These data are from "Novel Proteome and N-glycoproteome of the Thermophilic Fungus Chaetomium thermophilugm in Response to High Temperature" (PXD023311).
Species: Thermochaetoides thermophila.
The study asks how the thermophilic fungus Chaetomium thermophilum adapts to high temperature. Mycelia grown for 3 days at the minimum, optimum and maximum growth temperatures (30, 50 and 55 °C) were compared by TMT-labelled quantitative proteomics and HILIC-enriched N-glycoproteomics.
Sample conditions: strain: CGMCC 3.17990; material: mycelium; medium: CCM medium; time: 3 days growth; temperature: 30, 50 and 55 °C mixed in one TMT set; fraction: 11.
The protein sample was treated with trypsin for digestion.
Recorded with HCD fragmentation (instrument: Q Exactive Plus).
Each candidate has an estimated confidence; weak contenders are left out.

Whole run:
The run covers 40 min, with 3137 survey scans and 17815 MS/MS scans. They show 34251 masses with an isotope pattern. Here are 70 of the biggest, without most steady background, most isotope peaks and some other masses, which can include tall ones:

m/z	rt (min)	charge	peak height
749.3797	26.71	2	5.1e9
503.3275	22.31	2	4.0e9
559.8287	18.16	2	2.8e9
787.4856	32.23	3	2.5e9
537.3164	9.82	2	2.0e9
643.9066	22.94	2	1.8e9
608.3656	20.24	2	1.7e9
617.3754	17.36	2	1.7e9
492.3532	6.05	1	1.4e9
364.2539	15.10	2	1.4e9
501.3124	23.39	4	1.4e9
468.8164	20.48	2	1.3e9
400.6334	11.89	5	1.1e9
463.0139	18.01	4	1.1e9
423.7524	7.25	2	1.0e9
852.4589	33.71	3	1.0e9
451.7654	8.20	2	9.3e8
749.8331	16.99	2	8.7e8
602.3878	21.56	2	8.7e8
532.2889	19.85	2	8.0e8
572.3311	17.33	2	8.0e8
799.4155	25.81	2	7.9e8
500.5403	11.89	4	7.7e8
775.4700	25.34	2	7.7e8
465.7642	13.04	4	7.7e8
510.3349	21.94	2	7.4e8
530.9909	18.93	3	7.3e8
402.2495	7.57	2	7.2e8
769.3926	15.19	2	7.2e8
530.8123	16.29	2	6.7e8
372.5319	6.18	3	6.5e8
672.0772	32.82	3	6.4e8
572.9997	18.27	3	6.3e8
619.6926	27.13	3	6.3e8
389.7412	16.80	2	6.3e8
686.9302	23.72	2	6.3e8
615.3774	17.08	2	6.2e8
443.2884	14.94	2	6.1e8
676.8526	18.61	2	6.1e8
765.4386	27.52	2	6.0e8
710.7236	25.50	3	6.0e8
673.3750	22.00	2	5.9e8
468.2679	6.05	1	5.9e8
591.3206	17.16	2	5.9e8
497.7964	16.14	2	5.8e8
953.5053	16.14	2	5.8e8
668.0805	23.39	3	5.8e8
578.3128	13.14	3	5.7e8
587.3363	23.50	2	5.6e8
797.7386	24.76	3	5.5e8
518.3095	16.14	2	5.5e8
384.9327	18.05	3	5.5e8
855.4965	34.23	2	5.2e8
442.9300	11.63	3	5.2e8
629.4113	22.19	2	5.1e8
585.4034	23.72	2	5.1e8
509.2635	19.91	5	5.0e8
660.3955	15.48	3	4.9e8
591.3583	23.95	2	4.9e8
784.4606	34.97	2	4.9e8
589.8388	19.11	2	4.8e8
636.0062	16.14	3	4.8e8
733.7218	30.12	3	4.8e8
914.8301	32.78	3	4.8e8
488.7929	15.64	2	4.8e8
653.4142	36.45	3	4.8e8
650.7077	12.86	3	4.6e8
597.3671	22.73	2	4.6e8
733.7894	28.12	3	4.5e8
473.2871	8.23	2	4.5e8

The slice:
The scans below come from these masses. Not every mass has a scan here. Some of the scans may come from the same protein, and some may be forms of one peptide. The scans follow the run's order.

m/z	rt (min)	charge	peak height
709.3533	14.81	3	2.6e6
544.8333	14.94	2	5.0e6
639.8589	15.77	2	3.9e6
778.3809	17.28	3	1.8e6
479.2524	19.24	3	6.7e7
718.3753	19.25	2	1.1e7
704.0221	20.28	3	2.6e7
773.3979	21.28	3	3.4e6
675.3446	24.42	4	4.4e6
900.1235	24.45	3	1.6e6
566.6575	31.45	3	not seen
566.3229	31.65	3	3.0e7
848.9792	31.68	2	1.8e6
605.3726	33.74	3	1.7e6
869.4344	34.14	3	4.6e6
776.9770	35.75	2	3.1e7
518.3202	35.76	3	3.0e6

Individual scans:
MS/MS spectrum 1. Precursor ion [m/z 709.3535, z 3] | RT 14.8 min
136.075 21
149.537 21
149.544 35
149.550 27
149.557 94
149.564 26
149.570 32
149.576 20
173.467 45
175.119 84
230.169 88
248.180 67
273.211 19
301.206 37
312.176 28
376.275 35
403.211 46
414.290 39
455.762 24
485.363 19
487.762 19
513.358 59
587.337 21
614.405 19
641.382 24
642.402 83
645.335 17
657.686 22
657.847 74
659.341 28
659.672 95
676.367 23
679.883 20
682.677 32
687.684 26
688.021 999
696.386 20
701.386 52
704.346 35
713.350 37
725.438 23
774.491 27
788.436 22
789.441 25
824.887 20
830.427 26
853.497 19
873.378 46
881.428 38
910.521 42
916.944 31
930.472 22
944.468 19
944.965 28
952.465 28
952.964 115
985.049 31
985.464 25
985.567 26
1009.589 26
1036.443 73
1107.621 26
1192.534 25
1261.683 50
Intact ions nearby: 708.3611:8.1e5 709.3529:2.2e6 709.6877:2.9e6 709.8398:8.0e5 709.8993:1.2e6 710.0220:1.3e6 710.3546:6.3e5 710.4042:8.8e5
Candidates:
* (+229.16)-ALVEM(+15.99)QGVYC(+57.02)GNRPMR, probability 90%
Fragment annotation: [(175.119, "y1"), (403.211, "y3"), (301.206, "b1"), (414.290, "b2"), (513.358, "b3"), (642.402, "b4"), (789.441, "b5"), (713.350, "y6-NH3"), (873.378, "y7-NH3"), (1036.443, "y8-NH3"), (1192.534, "y10-NH3"), (725.438, "b5-CH4SO"), (853.497, "b6-CH4SO"), (910.521, "b7-CH4SO"), (1009.589, "b8-CH4SO"), (273.211, "a1"), (485.363, "a3"), (614.405, "a4"), (688.021, "parent-CH4SO^3"), (136.075, "imm Y"), (230.169, "cleaved tag")]

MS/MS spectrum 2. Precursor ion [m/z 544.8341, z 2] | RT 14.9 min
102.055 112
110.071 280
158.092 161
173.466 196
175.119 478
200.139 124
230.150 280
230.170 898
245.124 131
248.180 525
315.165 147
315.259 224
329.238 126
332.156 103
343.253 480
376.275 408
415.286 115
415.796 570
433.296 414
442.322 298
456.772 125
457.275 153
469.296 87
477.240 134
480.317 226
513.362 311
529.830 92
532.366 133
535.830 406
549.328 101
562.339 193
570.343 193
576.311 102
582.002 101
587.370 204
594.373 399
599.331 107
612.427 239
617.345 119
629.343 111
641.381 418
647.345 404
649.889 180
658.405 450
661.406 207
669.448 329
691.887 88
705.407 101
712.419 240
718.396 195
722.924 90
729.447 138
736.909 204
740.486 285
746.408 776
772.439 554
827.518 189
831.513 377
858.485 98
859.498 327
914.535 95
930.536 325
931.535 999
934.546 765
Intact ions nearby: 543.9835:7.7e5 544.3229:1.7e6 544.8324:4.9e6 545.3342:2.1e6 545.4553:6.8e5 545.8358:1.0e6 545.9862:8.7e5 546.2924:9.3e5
Candidates:
* (+229.16)-LVAVGASSR, probability 99%
Fragment annotation: [(175.119, "y1"), (477.240, "y5"), (576.311, "y6"), (647.345, "y7"), (746.408, "y8"), (343.253, "b1"), (442.322, "b2"), (513.362, "b3"), (612.427, "b4"), (669.448, "b5"), (740.486, "b6"), (827.518, "b7"), (158.092, "y1-NH3"), (245.124, "y2-NH3"), (332.156, "y3-NH3"), (315.259, "a1"), (535.830, "parent-H2O^2"), (315.165, "internal VGAS"), (230.170, "cleaved tag")]

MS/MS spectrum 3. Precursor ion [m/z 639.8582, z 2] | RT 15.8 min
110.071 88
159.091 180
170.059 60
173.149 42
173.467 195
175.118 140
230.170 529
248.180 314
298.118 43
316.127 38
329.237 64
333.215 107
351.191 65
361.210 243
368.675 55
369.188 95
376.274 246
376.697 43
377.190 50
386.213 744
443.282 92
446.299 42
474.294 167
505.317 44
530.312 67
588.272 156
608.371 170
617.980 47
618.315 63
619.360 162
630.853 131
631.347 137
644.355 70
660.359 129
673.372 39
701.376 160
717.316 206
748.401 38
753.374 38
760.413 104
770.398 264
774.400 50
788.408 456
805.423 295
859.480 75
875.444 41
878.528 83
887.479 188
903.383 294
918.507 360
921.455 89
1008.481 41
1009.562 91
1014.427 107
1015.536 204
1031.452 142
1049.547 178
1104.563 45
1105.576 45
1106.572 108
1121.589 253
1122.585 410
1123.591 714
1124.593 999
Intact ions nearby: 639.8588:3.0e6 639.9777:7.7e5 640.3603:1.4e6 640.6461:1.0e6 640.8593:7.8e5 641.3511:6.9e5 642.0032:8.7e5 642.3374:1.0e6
Candidates:
* (+229.16)-MLGENEK(+229.16), probability 99%
Fragment annotation: [(376.274, "y1"), (505.317, "y2"), (619.360, "y3"), (748.401, "y4"), (805.423, "y5"), (918.507, "y6"), (361.210, "b1"), (474.294, "b2"), (660.359, "b4"), (774.400, "b5"), (333.215, "a1"), (446.299, "a2"), (630.853, "parent-H2O^2"), (631.347, "parent-NH3^2"), (230.170, "cleaved tag")]
Another precursor seems to contribute: (+229.16)-VNSNGSVQWESDPNR, 3+, precursor 639.98. Ions: y1 175.118, y3 386.213, b2 443.282, b3 530.312, y5 588.272, b4 644.355, b5 701.376, y6 717.316, b6 788.408, b7 887.479, b8 1015.536, y8 1031.452

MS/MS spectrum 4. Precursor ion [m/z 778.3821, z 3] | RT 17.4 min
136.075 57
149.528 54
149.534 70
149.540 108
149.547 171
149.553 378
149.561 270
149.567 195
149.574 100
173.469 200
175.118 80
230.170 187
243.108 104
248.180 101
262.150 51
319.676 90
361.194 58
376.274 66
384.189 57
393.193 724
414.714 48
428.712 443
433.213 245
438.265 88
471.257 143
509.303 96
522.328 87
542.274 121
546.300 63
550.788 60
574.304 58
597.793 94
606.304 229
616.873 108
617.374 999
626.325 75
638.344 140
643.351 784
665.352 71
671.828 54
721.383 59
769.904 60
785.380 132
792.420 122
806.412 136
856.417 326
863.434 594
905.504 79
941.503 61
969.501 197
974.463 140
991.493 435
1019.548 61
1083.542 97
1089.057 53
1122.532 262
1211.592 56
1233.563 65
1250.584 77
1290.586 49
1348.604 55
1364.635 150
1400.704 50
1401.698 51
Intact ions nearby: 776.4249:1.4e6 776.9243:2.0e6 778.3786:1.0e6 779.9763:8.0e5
Candidates:
* (+229.16)-HAAEM(+15.99)AINQMQGYPIGNSR, probability 99%
Fragment annotation: [(175.118, "y1"), (262.150, "y2"), (433.213, "y4"), (546.300, "y5"), (643.351, "y6"), (806.412, "y7"), (863.434, "y8"), (991.493, "y9"), (1122.532, "y10"), (1250.584, "y11"), (1364.635, "y12"), (438.265, "b2"), (509.303, "b3"), (638.344, "b4"), (319.676, "b4^2"), (785.380, "b5"), (393.193, "b5^2"), (856.417, "b6"), (428.712, "b6^2"), (969.501, "b7"), (1083.542, "b8"), (542.274, "b8^2"), (1211.592, "b9"), (606.304, "b9^2"), (671.828, "b10^2"), (626.325, "y6-NH3"), (974.463, "y9-NH3"), (1233.563, "y11-NH3"), (721.383, "b5-CH4SO"), (384.189, "b5-H2O^2"), (792.420, "b6-CH4SO"), (905.504, "b7-CH4SO"), (1019.548, "b8-CH4SO"), (597.793, "b9-NH3^2"), (941.503, "a7"), (243.108, "internal NQ"), (136.075, "imm Y"), (230.170, "cleaved tag")]

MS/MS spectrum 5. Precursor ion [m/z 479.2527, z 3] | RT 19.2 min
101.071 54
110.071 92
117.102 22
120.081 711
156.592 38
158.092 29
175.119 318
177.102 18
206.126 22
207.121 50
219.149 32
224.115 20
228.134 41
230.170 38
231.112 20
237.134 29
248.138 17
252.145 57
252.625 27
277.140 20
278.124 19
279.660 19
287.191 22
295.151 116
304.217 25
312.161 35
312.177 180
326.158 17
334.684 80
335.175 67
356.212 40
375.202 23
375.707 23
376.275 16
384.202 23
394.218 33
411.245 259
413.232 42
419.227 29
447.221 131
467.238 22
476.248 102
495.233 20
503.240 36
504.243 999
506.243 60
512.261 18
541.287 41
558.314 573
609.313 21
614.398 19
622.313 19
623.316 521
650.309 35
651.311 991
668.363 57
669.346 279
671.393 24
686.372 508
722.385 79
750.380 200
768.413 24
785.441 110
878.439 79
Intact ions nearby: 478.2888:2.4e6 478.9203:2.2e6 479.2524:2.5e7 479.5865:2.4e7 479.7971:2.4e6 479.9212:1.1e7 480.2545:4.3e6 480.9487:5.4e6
Candidates:
* (+229.16)-GC(+57.02)GFVQFVHR, probability 99%
Fragment annotation: [(175.119, "y1"), (312.177, "y2"), (156.592, "y2^2"), (411.245, "y3"), (206.126, "y3^2"), (558.314, "y4"), (279.660, "y4^2"), (686.372, "y5"), (785.441, "y6"), (287.191, "b1"), (447.221, "b2"), (504.243, "b3"), (651.311, "b4"), (750.380, "b5"), (878.439, "b6"), (158.092, "y1-NH3"), (295.151, "y2-NH3"), (394.218, "y3-NH3"), (541.287, "y4-NH3"), (669.346, "y5-NH3"), (335.175, "y5-NH3^2"), (768.413, "y6-NH3"), (622.313, "b9-H2O^2"), (419.227, "a2"), (476.248, "a3"), (623.316, "a4"), (722.385, "a5"), (228.134, "internal VQ"), (237.134, "internal VH"), (375.202, "internal FVQ"), (384.202, "internal FVH"), (512.261, "internal QFVH"), (101.071, "imm Q"), (110.071, "imm H"), (120.081, "imm F"), (230.170, "cleaved tag")]

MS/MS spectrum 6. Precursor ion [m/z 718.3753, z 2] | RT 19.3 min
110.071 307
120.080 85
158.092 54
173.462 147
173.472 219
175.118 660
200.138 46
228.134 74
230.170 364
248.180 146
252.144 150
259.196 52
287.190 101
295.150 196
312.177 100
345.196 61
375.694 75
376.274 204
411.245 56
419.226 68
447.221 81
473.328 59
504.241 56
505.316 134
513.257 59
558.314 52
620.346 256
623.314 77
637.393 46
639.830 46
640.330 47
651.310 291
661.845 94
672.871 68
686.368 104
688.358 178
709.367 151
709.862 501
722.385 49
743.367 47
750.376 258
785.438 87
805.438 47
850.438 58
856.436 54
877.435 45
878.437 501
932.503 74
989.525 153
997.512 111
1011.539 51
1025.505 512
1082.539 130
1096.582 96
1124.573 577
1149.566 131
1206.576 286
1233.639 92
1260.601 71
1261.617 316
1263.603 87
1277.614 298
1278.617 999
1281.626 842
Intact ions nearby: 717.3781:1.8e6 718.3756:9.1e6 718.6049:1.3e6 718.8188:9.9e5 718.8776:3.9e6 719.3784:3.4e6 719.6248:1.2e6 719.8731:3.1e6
The same neutral mass as scan 5, at another charge and at about the same time. Recurring here: that scan's b5, b6, y1, y2, y3, y4, y5 and y6.
Candidates:
* (+229.16)-GC(+57.02)GFVQFVHR, probability 99%
Fragment annotation: [(175.118, "y1"), (312.177, "y2"), (411.245, "y3"), (558.314, "y4"), (686.368, "y5"), (785.438, "y6"), (932.503, "y7"), (989.525, "y8"), (1149.566, "y9"), (287.190, "b1"), (447.221, "b2"), (504.241, "b3"), (651.310, "b4"), (750.376, "b5"), (878.437, "b6"), (1025.505, "b7"), (1124.573, "b8"), (158.092, "y1-NH3"), (295.150, "y2-NH3"), (259.196, "a1"), (419.226, "a2"), (623.314, "a4"), (722.385, "a5"), (850.438, "a6"), (997.512, "a7"), (1096.582, "a8"), (709.367, "parent-H2O^2"), (709.862, "parent-NH3^2"), (200.138, "internal VQ-CO"), (228.134, "internal VQ"), (110.071, "imm H"), (120.080, "imm F"), (230.170, "cleaved tag")]

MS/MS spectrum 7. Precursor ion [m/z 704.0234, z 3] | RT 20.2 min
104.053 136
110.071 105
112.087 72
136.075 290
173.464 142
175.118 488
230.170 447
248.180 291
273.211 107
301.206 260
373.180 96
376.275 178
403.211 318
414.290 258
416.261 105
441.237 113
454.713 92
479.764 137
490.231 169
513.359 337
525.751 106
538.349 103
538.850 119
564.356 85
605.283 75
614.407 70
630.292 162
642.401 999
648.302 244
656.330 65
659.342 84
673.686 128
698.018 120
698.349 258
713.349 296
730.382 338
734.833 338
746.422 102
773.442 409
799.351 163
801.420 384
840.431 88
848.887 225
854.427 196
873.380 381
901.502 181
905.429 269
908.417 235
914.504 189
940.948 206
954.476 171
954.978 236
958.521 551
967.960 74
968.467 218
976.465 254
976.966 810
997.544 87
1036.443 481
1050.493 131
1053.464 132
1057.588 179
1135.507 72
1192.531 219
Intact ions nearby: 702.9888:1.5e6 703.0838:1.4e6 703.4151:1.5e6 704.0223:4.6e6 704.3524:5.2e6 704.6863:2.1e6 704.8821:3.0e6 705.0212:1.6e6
Compared with scan 1, the neutral mass is about 15.99 Da lighter. Shared peaks include that scan's b1, b2, b3, b4, y1 and y3. Shifted by that mass: scan 1's b5 to 773.442.
Candidates:
* (+229.16)-ALVEMQGVYC(+57.02)GNRPMR, probability 99%
Fragment annotation: [(175.118, "y1"), (403.211, "y3"), (730.382, "y6"), (1053.464, "y8"), (605.283, "y10^2"), (734.833, "y12^2"), (799.351, "y13^2"), (848.887, "y14^2"), (905.429, "y15^2"), (301.206, "b1"), (414.290, "b2"), (513.359, "b3"), (642.401, "b4"), (773.442, "b5"), (901.502, "b6"), (958.521, "b7"), (1057.588, "b8"), (854.427, "b13^2"), (968.467, "b15^2"), (656.330, "y5-NH3"), (713.349, "y6-NH3"), (873.380, "y7-NH3"), (1036.443, "y8-NH3"), (1135.507, "y9-NH3"), (1192.531, "y10-NH3"), (273.211, "a1"), (614.407, "a4"), (698.018, "parent-H2O^3"), (698.349, "parent-NH3^3"), (104.053, "imm M"), (112.087, "imm R-NH3"), (136.075, "imm Y"), (230.170, "cleaved tag")]

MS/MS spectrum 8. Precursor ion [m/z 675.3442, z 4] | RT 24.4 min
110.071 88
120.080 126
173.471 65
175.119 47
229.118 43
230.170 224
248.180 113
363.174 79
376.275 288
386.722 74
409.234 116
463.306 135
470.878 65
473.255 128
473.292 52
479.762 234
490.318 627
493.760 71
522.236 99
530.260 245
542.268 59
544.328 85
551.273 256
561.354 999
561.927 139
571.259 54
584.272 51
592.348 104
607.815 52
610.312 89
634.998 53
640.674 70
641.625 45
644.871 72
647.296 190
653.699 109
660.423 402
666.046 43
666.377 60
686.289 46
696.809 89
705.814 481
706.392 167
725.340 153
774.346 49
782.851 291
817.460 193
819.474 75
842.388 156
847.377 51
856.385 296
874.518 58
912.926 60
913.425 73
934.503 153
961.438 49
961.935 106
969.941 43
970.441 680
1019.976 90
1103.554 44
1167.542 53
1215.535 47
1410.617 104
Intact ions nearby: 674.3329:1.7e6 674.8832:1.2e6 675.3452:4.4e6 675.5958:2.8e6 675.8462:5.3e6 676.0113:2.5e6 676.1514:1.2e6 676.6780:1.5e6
Candidates:
* (+229.16)-QDHN(+0.98)GFTHQDPGFLDVVANK(+229.16), probability 99%
Fragment annotation: [(376.275, "y1"), (490.318, "y2"), (561.354, "y3"), (660.423, "y4"), (874.518, "y6"), (644.871, "y10^2"), (473.255, "b2"), (610.312, "b3"), (725.340, "b4"), (363.174, "b4^2"), (1167.542, "b8"), (584.272, "b8^2"), (1410.617, "b10"), (705.814, "b10^2"), (470.878, "b10^3"), (782.851, "b12^2"), (522.236, "b12^3"), (856.385, "b13^2"), (571.259, "b13^3"), (912.926, "b14^2"), (970.441, "b15^2"), (647.296, "b15^3"), (1019.976, "b16^2"), (473.292, "y2-NH3"), (544.328, "y3-NH3"), (696.809, "b10-H2O^2"), (847.377, "b13-H2O^2"), (961.438, "b15-H2O^2"), (961.935, "b15-NH3^2"), (229.118, "internal LD"), (530.260, "internal PGFLD"), (110.071, "imm H"), (120.080, "imm F"), (230.170, "cleaved tag"), (913.425, "b14^2 M+1")]

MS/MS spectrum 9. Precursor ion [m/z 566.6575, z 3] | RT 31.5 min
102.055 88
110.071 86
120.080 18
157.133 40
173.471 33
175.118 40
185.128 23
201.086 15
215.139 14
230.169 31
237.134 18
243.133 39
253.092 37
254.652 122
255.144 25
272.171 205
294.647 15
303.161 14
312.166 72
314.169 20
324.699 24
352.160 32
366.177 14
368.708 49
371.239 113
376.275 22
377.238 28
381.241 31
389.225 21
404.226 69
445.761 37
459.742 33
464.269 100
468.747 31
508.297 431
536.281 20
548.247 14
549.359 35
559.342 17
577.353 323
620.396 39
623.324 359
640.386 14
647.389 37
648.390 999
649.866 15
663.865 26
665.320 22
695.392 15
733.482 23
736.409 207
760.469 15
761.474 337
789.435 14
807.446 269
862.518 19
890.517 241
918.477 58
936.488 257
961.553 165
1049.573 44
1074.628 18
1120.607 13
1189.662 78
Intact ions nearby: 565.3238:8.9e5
Candidates:
* (+229.16)-FSLAIEAIDHVPR isolated at M+1, probability 99%
Fragment annotation: [(175.118, "y1"), (272.171, "y2"), (371.239, "y3"), (508.297, "y4"), (254.652, "y4^2"), (623.324, "y5"), (312.166, "y5^2"), (736.409, "y6"), (368.708, "y6^2"), (807.446, "y7"), (404.226, "y7^2"), (936.488, "y8"), (468.747, "y8^2"), (1049.573, "y9"), (1120.607, "y10"), (377.238, "b1"), (464.269, "b2"), (577.353, "b3"), (648.390, "b4"), (761.474, "b5"), (890.517, "b6"), (961.553, "b7"), (1074.628, "b8"), (1189.662, "b9"), (663.865, "b10^2"), (255.144, "y2-NH3"), (303.161, "y5-H2O^2"), (789.435, "y7-H2O"), (918.477, "y8-H2O"), (459.742, "y8-H2O^2"), (559.342, "b3-H2O"), (549.359, "a3"), (620.396, "a4"), (733.482, "a5"), (862.518, "a6"), (157.133, "internal LA-CO"), (185.128, "internal LA"), (201.086, "internal EA"), (215.139, "internal IE-CO"), (237.134, "internal HV"), (243.133, "internal IE"), (253.092, "internal DH"), (314.169, "internal AIE"), (352.160, "internal DHV"), (366.177, "internal IDH"), (102.055, "imm E"), (110.071, "imm H"), (120.080, "imm F"), (230.169, "cleaved tag")]

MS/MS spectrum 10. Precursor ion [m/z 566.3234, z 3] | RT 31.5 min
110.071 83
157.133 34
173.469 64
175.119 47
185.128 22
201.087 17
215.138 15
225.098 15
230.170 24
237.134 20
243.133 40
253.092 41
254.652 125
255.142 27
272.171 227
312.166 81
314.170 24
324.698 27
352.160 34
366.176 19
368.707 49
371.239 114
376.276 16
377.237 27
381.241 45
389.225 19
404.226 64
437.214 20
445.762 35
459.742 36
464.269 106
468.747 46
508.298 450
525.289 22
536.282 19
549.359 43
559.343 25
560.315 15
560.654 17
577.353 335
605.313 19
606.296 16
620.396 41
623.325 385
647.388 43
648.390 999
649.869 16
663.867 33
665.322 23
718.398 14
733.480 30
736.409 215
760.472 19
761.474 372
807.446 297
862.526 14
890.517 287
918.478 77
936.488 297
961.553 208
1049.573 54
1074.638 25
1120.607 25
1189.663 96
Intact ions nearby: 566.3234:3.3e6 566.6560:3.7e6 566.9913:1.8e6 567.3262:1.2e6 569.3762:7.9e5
Candidates:
* (+229.16)-FSLAIEAIDHVPR, probability 99%
Fragment annotation: [(175.119, "y1"), (272.171, "y2"), (371.239, "y3"), (508.298, "y4"), (254.652, "y4^2"), (623.325, "y5"), (312.166, "y5^2"), (736.409, "y6"), (368.707, "y6^2"), (807.446, "y7"), (404.226, "y7^2"), (936.488, "y8"), (468.747, "y8^2"), (1049.573, "y9"), (525.289, "y9^2"), (1120.607, "y10"), (377.237, "b1"), (464.269, "b2"), (577.353, "b3"), (648.390, "b4"), (761.474, "b5"), (890.517, "b6"), (961.553, "b7"), (1074.638, "b8"), (1189.663, "b9"), (663.867, "b10^2"), (255.142, "y2-NH3"), (605.313, "y5-H2O"), (606.296, "y5-NH3"), (718.398, "y6-H2O"), (918.478, "y8-H2O"), (459.742, "y8-H2O^2"), (559.343, "b3-H2O"), (549.359, "a3"), (620.396, "a4"), (733.480, "a5"), (862.526, "a6"), (560.315, "parent-H2O^3"), (157.133, "internal LA-CO"), (185.128, "internal LA"), (201.087, "internal EA"), (215.138, "internal IE-CO"), (225.098, "internal DH-CO"), (237.134, "internal HV"), (243.133, "internal IE"), (253.092, "internal DH"), (314.170, "internal AIE"), (352.160, "internal DHV"), (366.176, "internal IDH"), (437.214, "internal AIDH"), (110.071, "imm H"), (230.170, "cleaved tag"), (560.654, "parent-H2O^3 M+1")]

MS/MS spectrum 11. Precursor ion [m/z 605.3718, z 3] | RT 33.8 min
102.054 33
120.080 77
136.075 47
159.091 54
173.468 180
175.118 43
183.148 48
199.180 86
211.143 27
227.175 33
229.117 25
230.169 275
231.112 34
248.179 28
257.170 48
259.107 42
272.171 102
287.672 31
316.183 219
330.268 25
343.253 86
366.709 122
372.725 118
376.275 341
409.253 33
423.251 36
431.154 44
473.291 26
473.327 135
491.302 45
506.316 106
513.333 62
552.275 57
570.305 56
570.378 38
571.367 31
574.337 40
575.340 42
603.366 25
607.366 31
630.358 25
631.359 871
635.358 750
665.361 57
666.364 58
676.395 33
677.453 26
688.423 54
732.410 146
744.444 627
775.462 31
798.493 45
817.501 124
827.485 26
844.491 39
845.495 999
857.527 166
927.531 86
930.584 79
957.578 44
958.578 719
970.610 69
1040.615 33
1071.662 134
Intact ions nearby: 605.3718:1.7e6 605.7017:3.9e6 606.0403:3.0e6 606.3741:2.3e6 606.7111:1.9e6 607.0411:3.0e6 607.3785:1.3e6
Candidates:
* (+229.16)-ISSLNILLTAVVWR, probability 25%
* (+229.16)-ISSNLILLTAVVWR, probability 20%
* other, probability 55%
Fragment annotation (first sequence): [(175.118, "y1"), (957.578, "y8"), (343.253, "b1"), (744.444, "b5"), (857.527, "b6"), (970.610, "b7"), (159.091, "imm W"), (230.169, "cleaved tag")]

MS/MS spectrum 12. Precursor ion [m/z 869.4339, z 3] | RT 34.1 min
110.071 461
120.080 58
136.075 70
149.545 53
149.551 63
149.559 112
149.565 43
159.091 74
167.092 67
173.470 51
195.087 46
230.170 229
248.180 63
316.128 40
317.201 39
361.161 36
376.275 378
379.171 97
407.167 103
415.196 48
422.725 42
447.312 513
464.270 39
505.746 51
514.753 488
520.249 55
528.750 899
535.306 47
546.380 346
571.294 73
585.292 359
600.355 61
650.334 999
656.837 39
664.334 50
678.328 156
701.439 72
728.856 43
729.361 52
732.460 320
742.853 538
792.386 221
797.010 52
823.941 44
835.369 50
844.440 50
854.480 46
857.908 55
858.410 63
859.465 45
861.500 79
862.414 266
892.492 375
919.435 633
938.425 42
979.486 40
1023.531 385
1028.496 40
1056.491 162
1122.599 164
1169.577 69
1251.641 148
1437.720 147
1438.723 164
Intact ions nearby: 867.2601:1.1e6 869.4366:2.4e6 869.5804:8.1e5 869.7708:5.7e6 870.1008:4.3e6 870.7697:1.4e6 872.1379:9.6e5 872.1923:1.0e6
Candidates:
* (+229.16)-SFADPDGHIWEVMC(+57.02)WVAK(+229.16), probability 99%
Fragment annotation: [(376.275, "y1"), (447.312, "y2"), (546.380, "y3"), (732.460, "y4"), (892.492, "y5"), (1023.531, "y6"), (1122.599, "y7"), (1251.641, "y8"), (1437.720, "y9"), (844.440, "y11^2"), (317.201, "b1"), (464.270, "b2"), (535.306, "b3"), (650.334, "b4"), (862.414, "b6"), (919.435, "b7"), (1056.491, "b8"), (528.750, "b8^2"), (1169.577, "b9"), (585.292, "b9^2"), (678.328, "b10^2"), (742.853, "b11^2"), (792.386, "b12^2"), (857.908, "b13^2"), (1028.496, "a8"), (167.092, "internal GH-CO"), (195.087, "internal GH"), (316.128, "internal WE"), (407.167, "internal PDGH"), (415.196, "internal WEV"), (520.249, "internal PDGHI"), (110.071, "imm H"), (120.080, "imm F"), (159.091, "imm W"), (230.170, "cleaved tag"), (858.410, "b13^2 M+1"), (1438.723, "y9 M+1")]

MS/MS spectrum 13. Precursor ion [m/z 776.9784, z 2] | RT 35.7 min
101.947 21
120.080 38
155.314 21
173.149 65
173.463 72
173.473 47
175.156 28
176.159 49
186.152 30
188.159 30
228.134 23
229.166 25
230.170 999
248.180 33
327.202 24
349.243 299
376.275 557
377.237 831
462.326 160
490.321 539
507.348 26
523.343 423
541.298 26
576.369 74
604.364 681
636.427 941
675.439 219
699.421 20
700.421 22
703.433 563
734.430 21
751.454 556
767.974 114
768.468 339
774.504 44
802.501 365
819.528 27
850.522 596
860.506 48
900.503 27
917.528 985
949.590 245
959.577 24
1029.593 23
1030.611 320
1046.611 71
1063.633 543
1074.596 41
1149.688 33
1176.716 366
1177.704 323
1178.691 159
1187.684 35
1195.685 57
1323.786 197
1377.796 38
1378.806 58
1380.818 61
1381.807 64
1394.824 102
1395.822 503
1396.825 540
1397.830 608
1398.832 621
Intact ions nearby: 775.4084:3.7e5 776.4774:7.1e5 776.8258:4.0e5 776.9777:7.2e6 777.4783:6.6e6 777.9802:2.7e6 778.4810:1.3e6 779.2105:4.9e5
Candidates:
* (+229.16)-FINVVDLFK(+229.16), probability 99%
Fragment annotation: [(376.275, "y1"), (523.343, "y2"), (636.427, "y3"), (751.454, "y4"), (850.522, "y5"), (949.590, "y6"), (1063.633, "y7"), (1176.716, "y8"), (377.237, "b1"), (490.321, "b2"), (604.364, "b3"), (703.433, "b4"), (802.501, "b5"), (917.528, "b6"), (1030.611, "b7"), (734.430, "y4-NH3"), (1046.611, "y7-NH3"), (900.503, "b6-NH3"), (349.243, "a1"), (462.326, "a2"), (576.369, "a3"), (675.439, "a4"), (774.504, "a5"), (767.974, "parent-H2O^2"), (768.468, "parent-NH3^2"), (228.134, "internal IN"), (327.202, "internal INV"), (120.080, "imm F"), (230.170, "cleaved tag")]

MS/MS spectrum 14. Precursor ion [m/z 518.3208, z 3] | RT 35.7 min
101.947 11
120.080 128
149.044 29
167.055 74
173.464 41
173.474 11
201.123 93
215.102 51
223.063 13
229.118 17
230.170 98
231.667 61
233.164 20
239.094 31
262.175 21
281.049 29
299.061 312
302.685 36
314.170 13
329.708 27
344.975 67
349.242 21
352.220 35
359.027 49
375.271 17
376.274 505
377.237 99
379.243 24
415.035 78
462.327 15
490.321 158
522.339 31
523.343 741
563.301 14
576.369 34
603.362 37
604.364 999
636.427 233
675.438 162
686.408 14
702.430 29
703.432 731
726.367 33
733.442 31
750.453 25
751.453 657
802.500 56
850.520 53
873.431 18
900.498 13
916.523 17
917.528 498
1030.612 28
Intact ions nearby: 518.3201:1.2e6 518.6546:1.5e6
Same neutral mass as scan 13, in a different charge state and at about the same time. The peaks in common include that scan's b5, b6, b7, y1, y2, y3, y4 and y5.
Candidates:
* (+229.16)-FINVVDLFK(+229.16), probability 99%
Fragment annotation: [(376.274, "y1"), (523.343, "y2"), (262.175, "y2^2"), (636.427, "y3"), (751.453, "y4"), (850.520, "y5"), (377.237, "b1"), (490.321, "b2"), (604.364, "b3"), (703.432, "b4"), (802.500, "b5"), (917.528, "b6"), (1030.612, "b7"), (733.442, "y4-H2O"), (686.408, "b4-NH3"), (900.498, "b6-NH3"), (349.242, "a1"), (462.327, "a2"), (576.369, "a3"), (675.438, "a4"), (201.123, "internal DL-CO"), (215.102, "internal VD"), (229.118, "internal DL"), (314.170, "internal VVD"), (120.080, "imm F"), (230.170, "cleaved tag")]

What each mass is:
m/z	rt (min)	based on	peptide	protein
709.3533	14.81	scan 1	(+229.16)-ALVEM(+15.99)QGVYC(+57.02)GNRPMR	RRM domain-containing protein (G0SC42)
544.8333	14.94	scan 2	(+229.16)-LVAVGASSR	Aspartate-semialdehyde dehydrogenase (G0S1T1)
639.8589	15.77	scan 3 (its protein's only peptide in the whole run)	(+229.16)-MLGENEK(+229.16)	Monooxygenase-like protein (G0SF64) (rests on one peptide)
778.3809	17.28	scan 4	(+229.16)-HAAEM(+15.99)AINQMQGYPIGNSR	RRM domain-containing protein (G0SC42)
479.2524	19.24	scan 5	(+229.16)-GC(+57.02)GFVQFVHR	RRM domain-containing protein (G0SC42)
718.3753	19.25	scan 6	(+229.16)-GC(+57.02)GFVQFVHR	RRM domain-containing protein (G0SC42)
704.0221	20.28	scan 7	(+229.16)-ALVEMQGVYC(+57.02)GNRPMR	RRM domain-containing protein (G0SC42)
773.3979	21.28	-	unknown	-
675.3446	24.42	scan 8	(+229.16)-QDHN(+0.98)GFTHQDPGFLDVVANK(+229.16)	Phosphoketolase-like protein (G0S2H5)
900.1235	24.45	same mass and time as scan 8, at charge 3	(+229.16)-QDHN(+0.98)GFTHQDPGFLDVVANK(+229.16)	Phosphoketolase-like protein (G0S2H5)
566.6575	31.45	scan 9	(+229.16)-FSLAIEAIDHVPR isolated at M+1	Phosphoketolase-like protein (G0S2H5)
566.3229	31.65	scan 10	(+229.16)-FSLAIEAIDHVPR	Phosphoketolase-like protein (G0S2H5)
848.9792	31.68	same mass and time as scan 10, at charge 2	(+229.16)-FSLAIEAIDHVPR	Phosphoketolase-like protein (G0S2H5)
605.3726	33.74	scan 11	(+229.16)-ISSLNILLTAVVWR (only a guess)	Phosphoketolase-like protein (G0S2H5), if the peptide is right
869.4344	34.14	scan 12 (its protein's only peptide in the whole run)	(+229.16)-SFADPDGHIWEVMC(+57.02)WVAK(+229.16)	VOC domain-containing protein (G0SAA7) (rests on one peptide)
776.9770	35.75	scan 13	(+229.16)-FINVVDLFK(+229.16)	Phosphoketolase-like protein (G0S2H5)
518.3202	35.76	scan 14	(+229.16)-FINVVDLFK(+229.16)	Phosphoketolase-like protein (G0S2H5)

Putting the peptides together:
- Scans 1, 4, 5, 6 and 7: 3 peptides of RRM domain-containing protein (CTHT_0055850, G0SC42, Chaetomium thermophilum). These scans cover residues 192-207 and 305-333 of its 393 residues.
- Scans 8, 9, 10, 13 and 14: 3 peptides of Phosphoketolase-like protein (CTHT_0017250, G0S2H5, Chaetomium thermophilum). These scans cover residues 550-569, 673-681 and 758-770 of its 829 residues. Scan 11 may belong here too.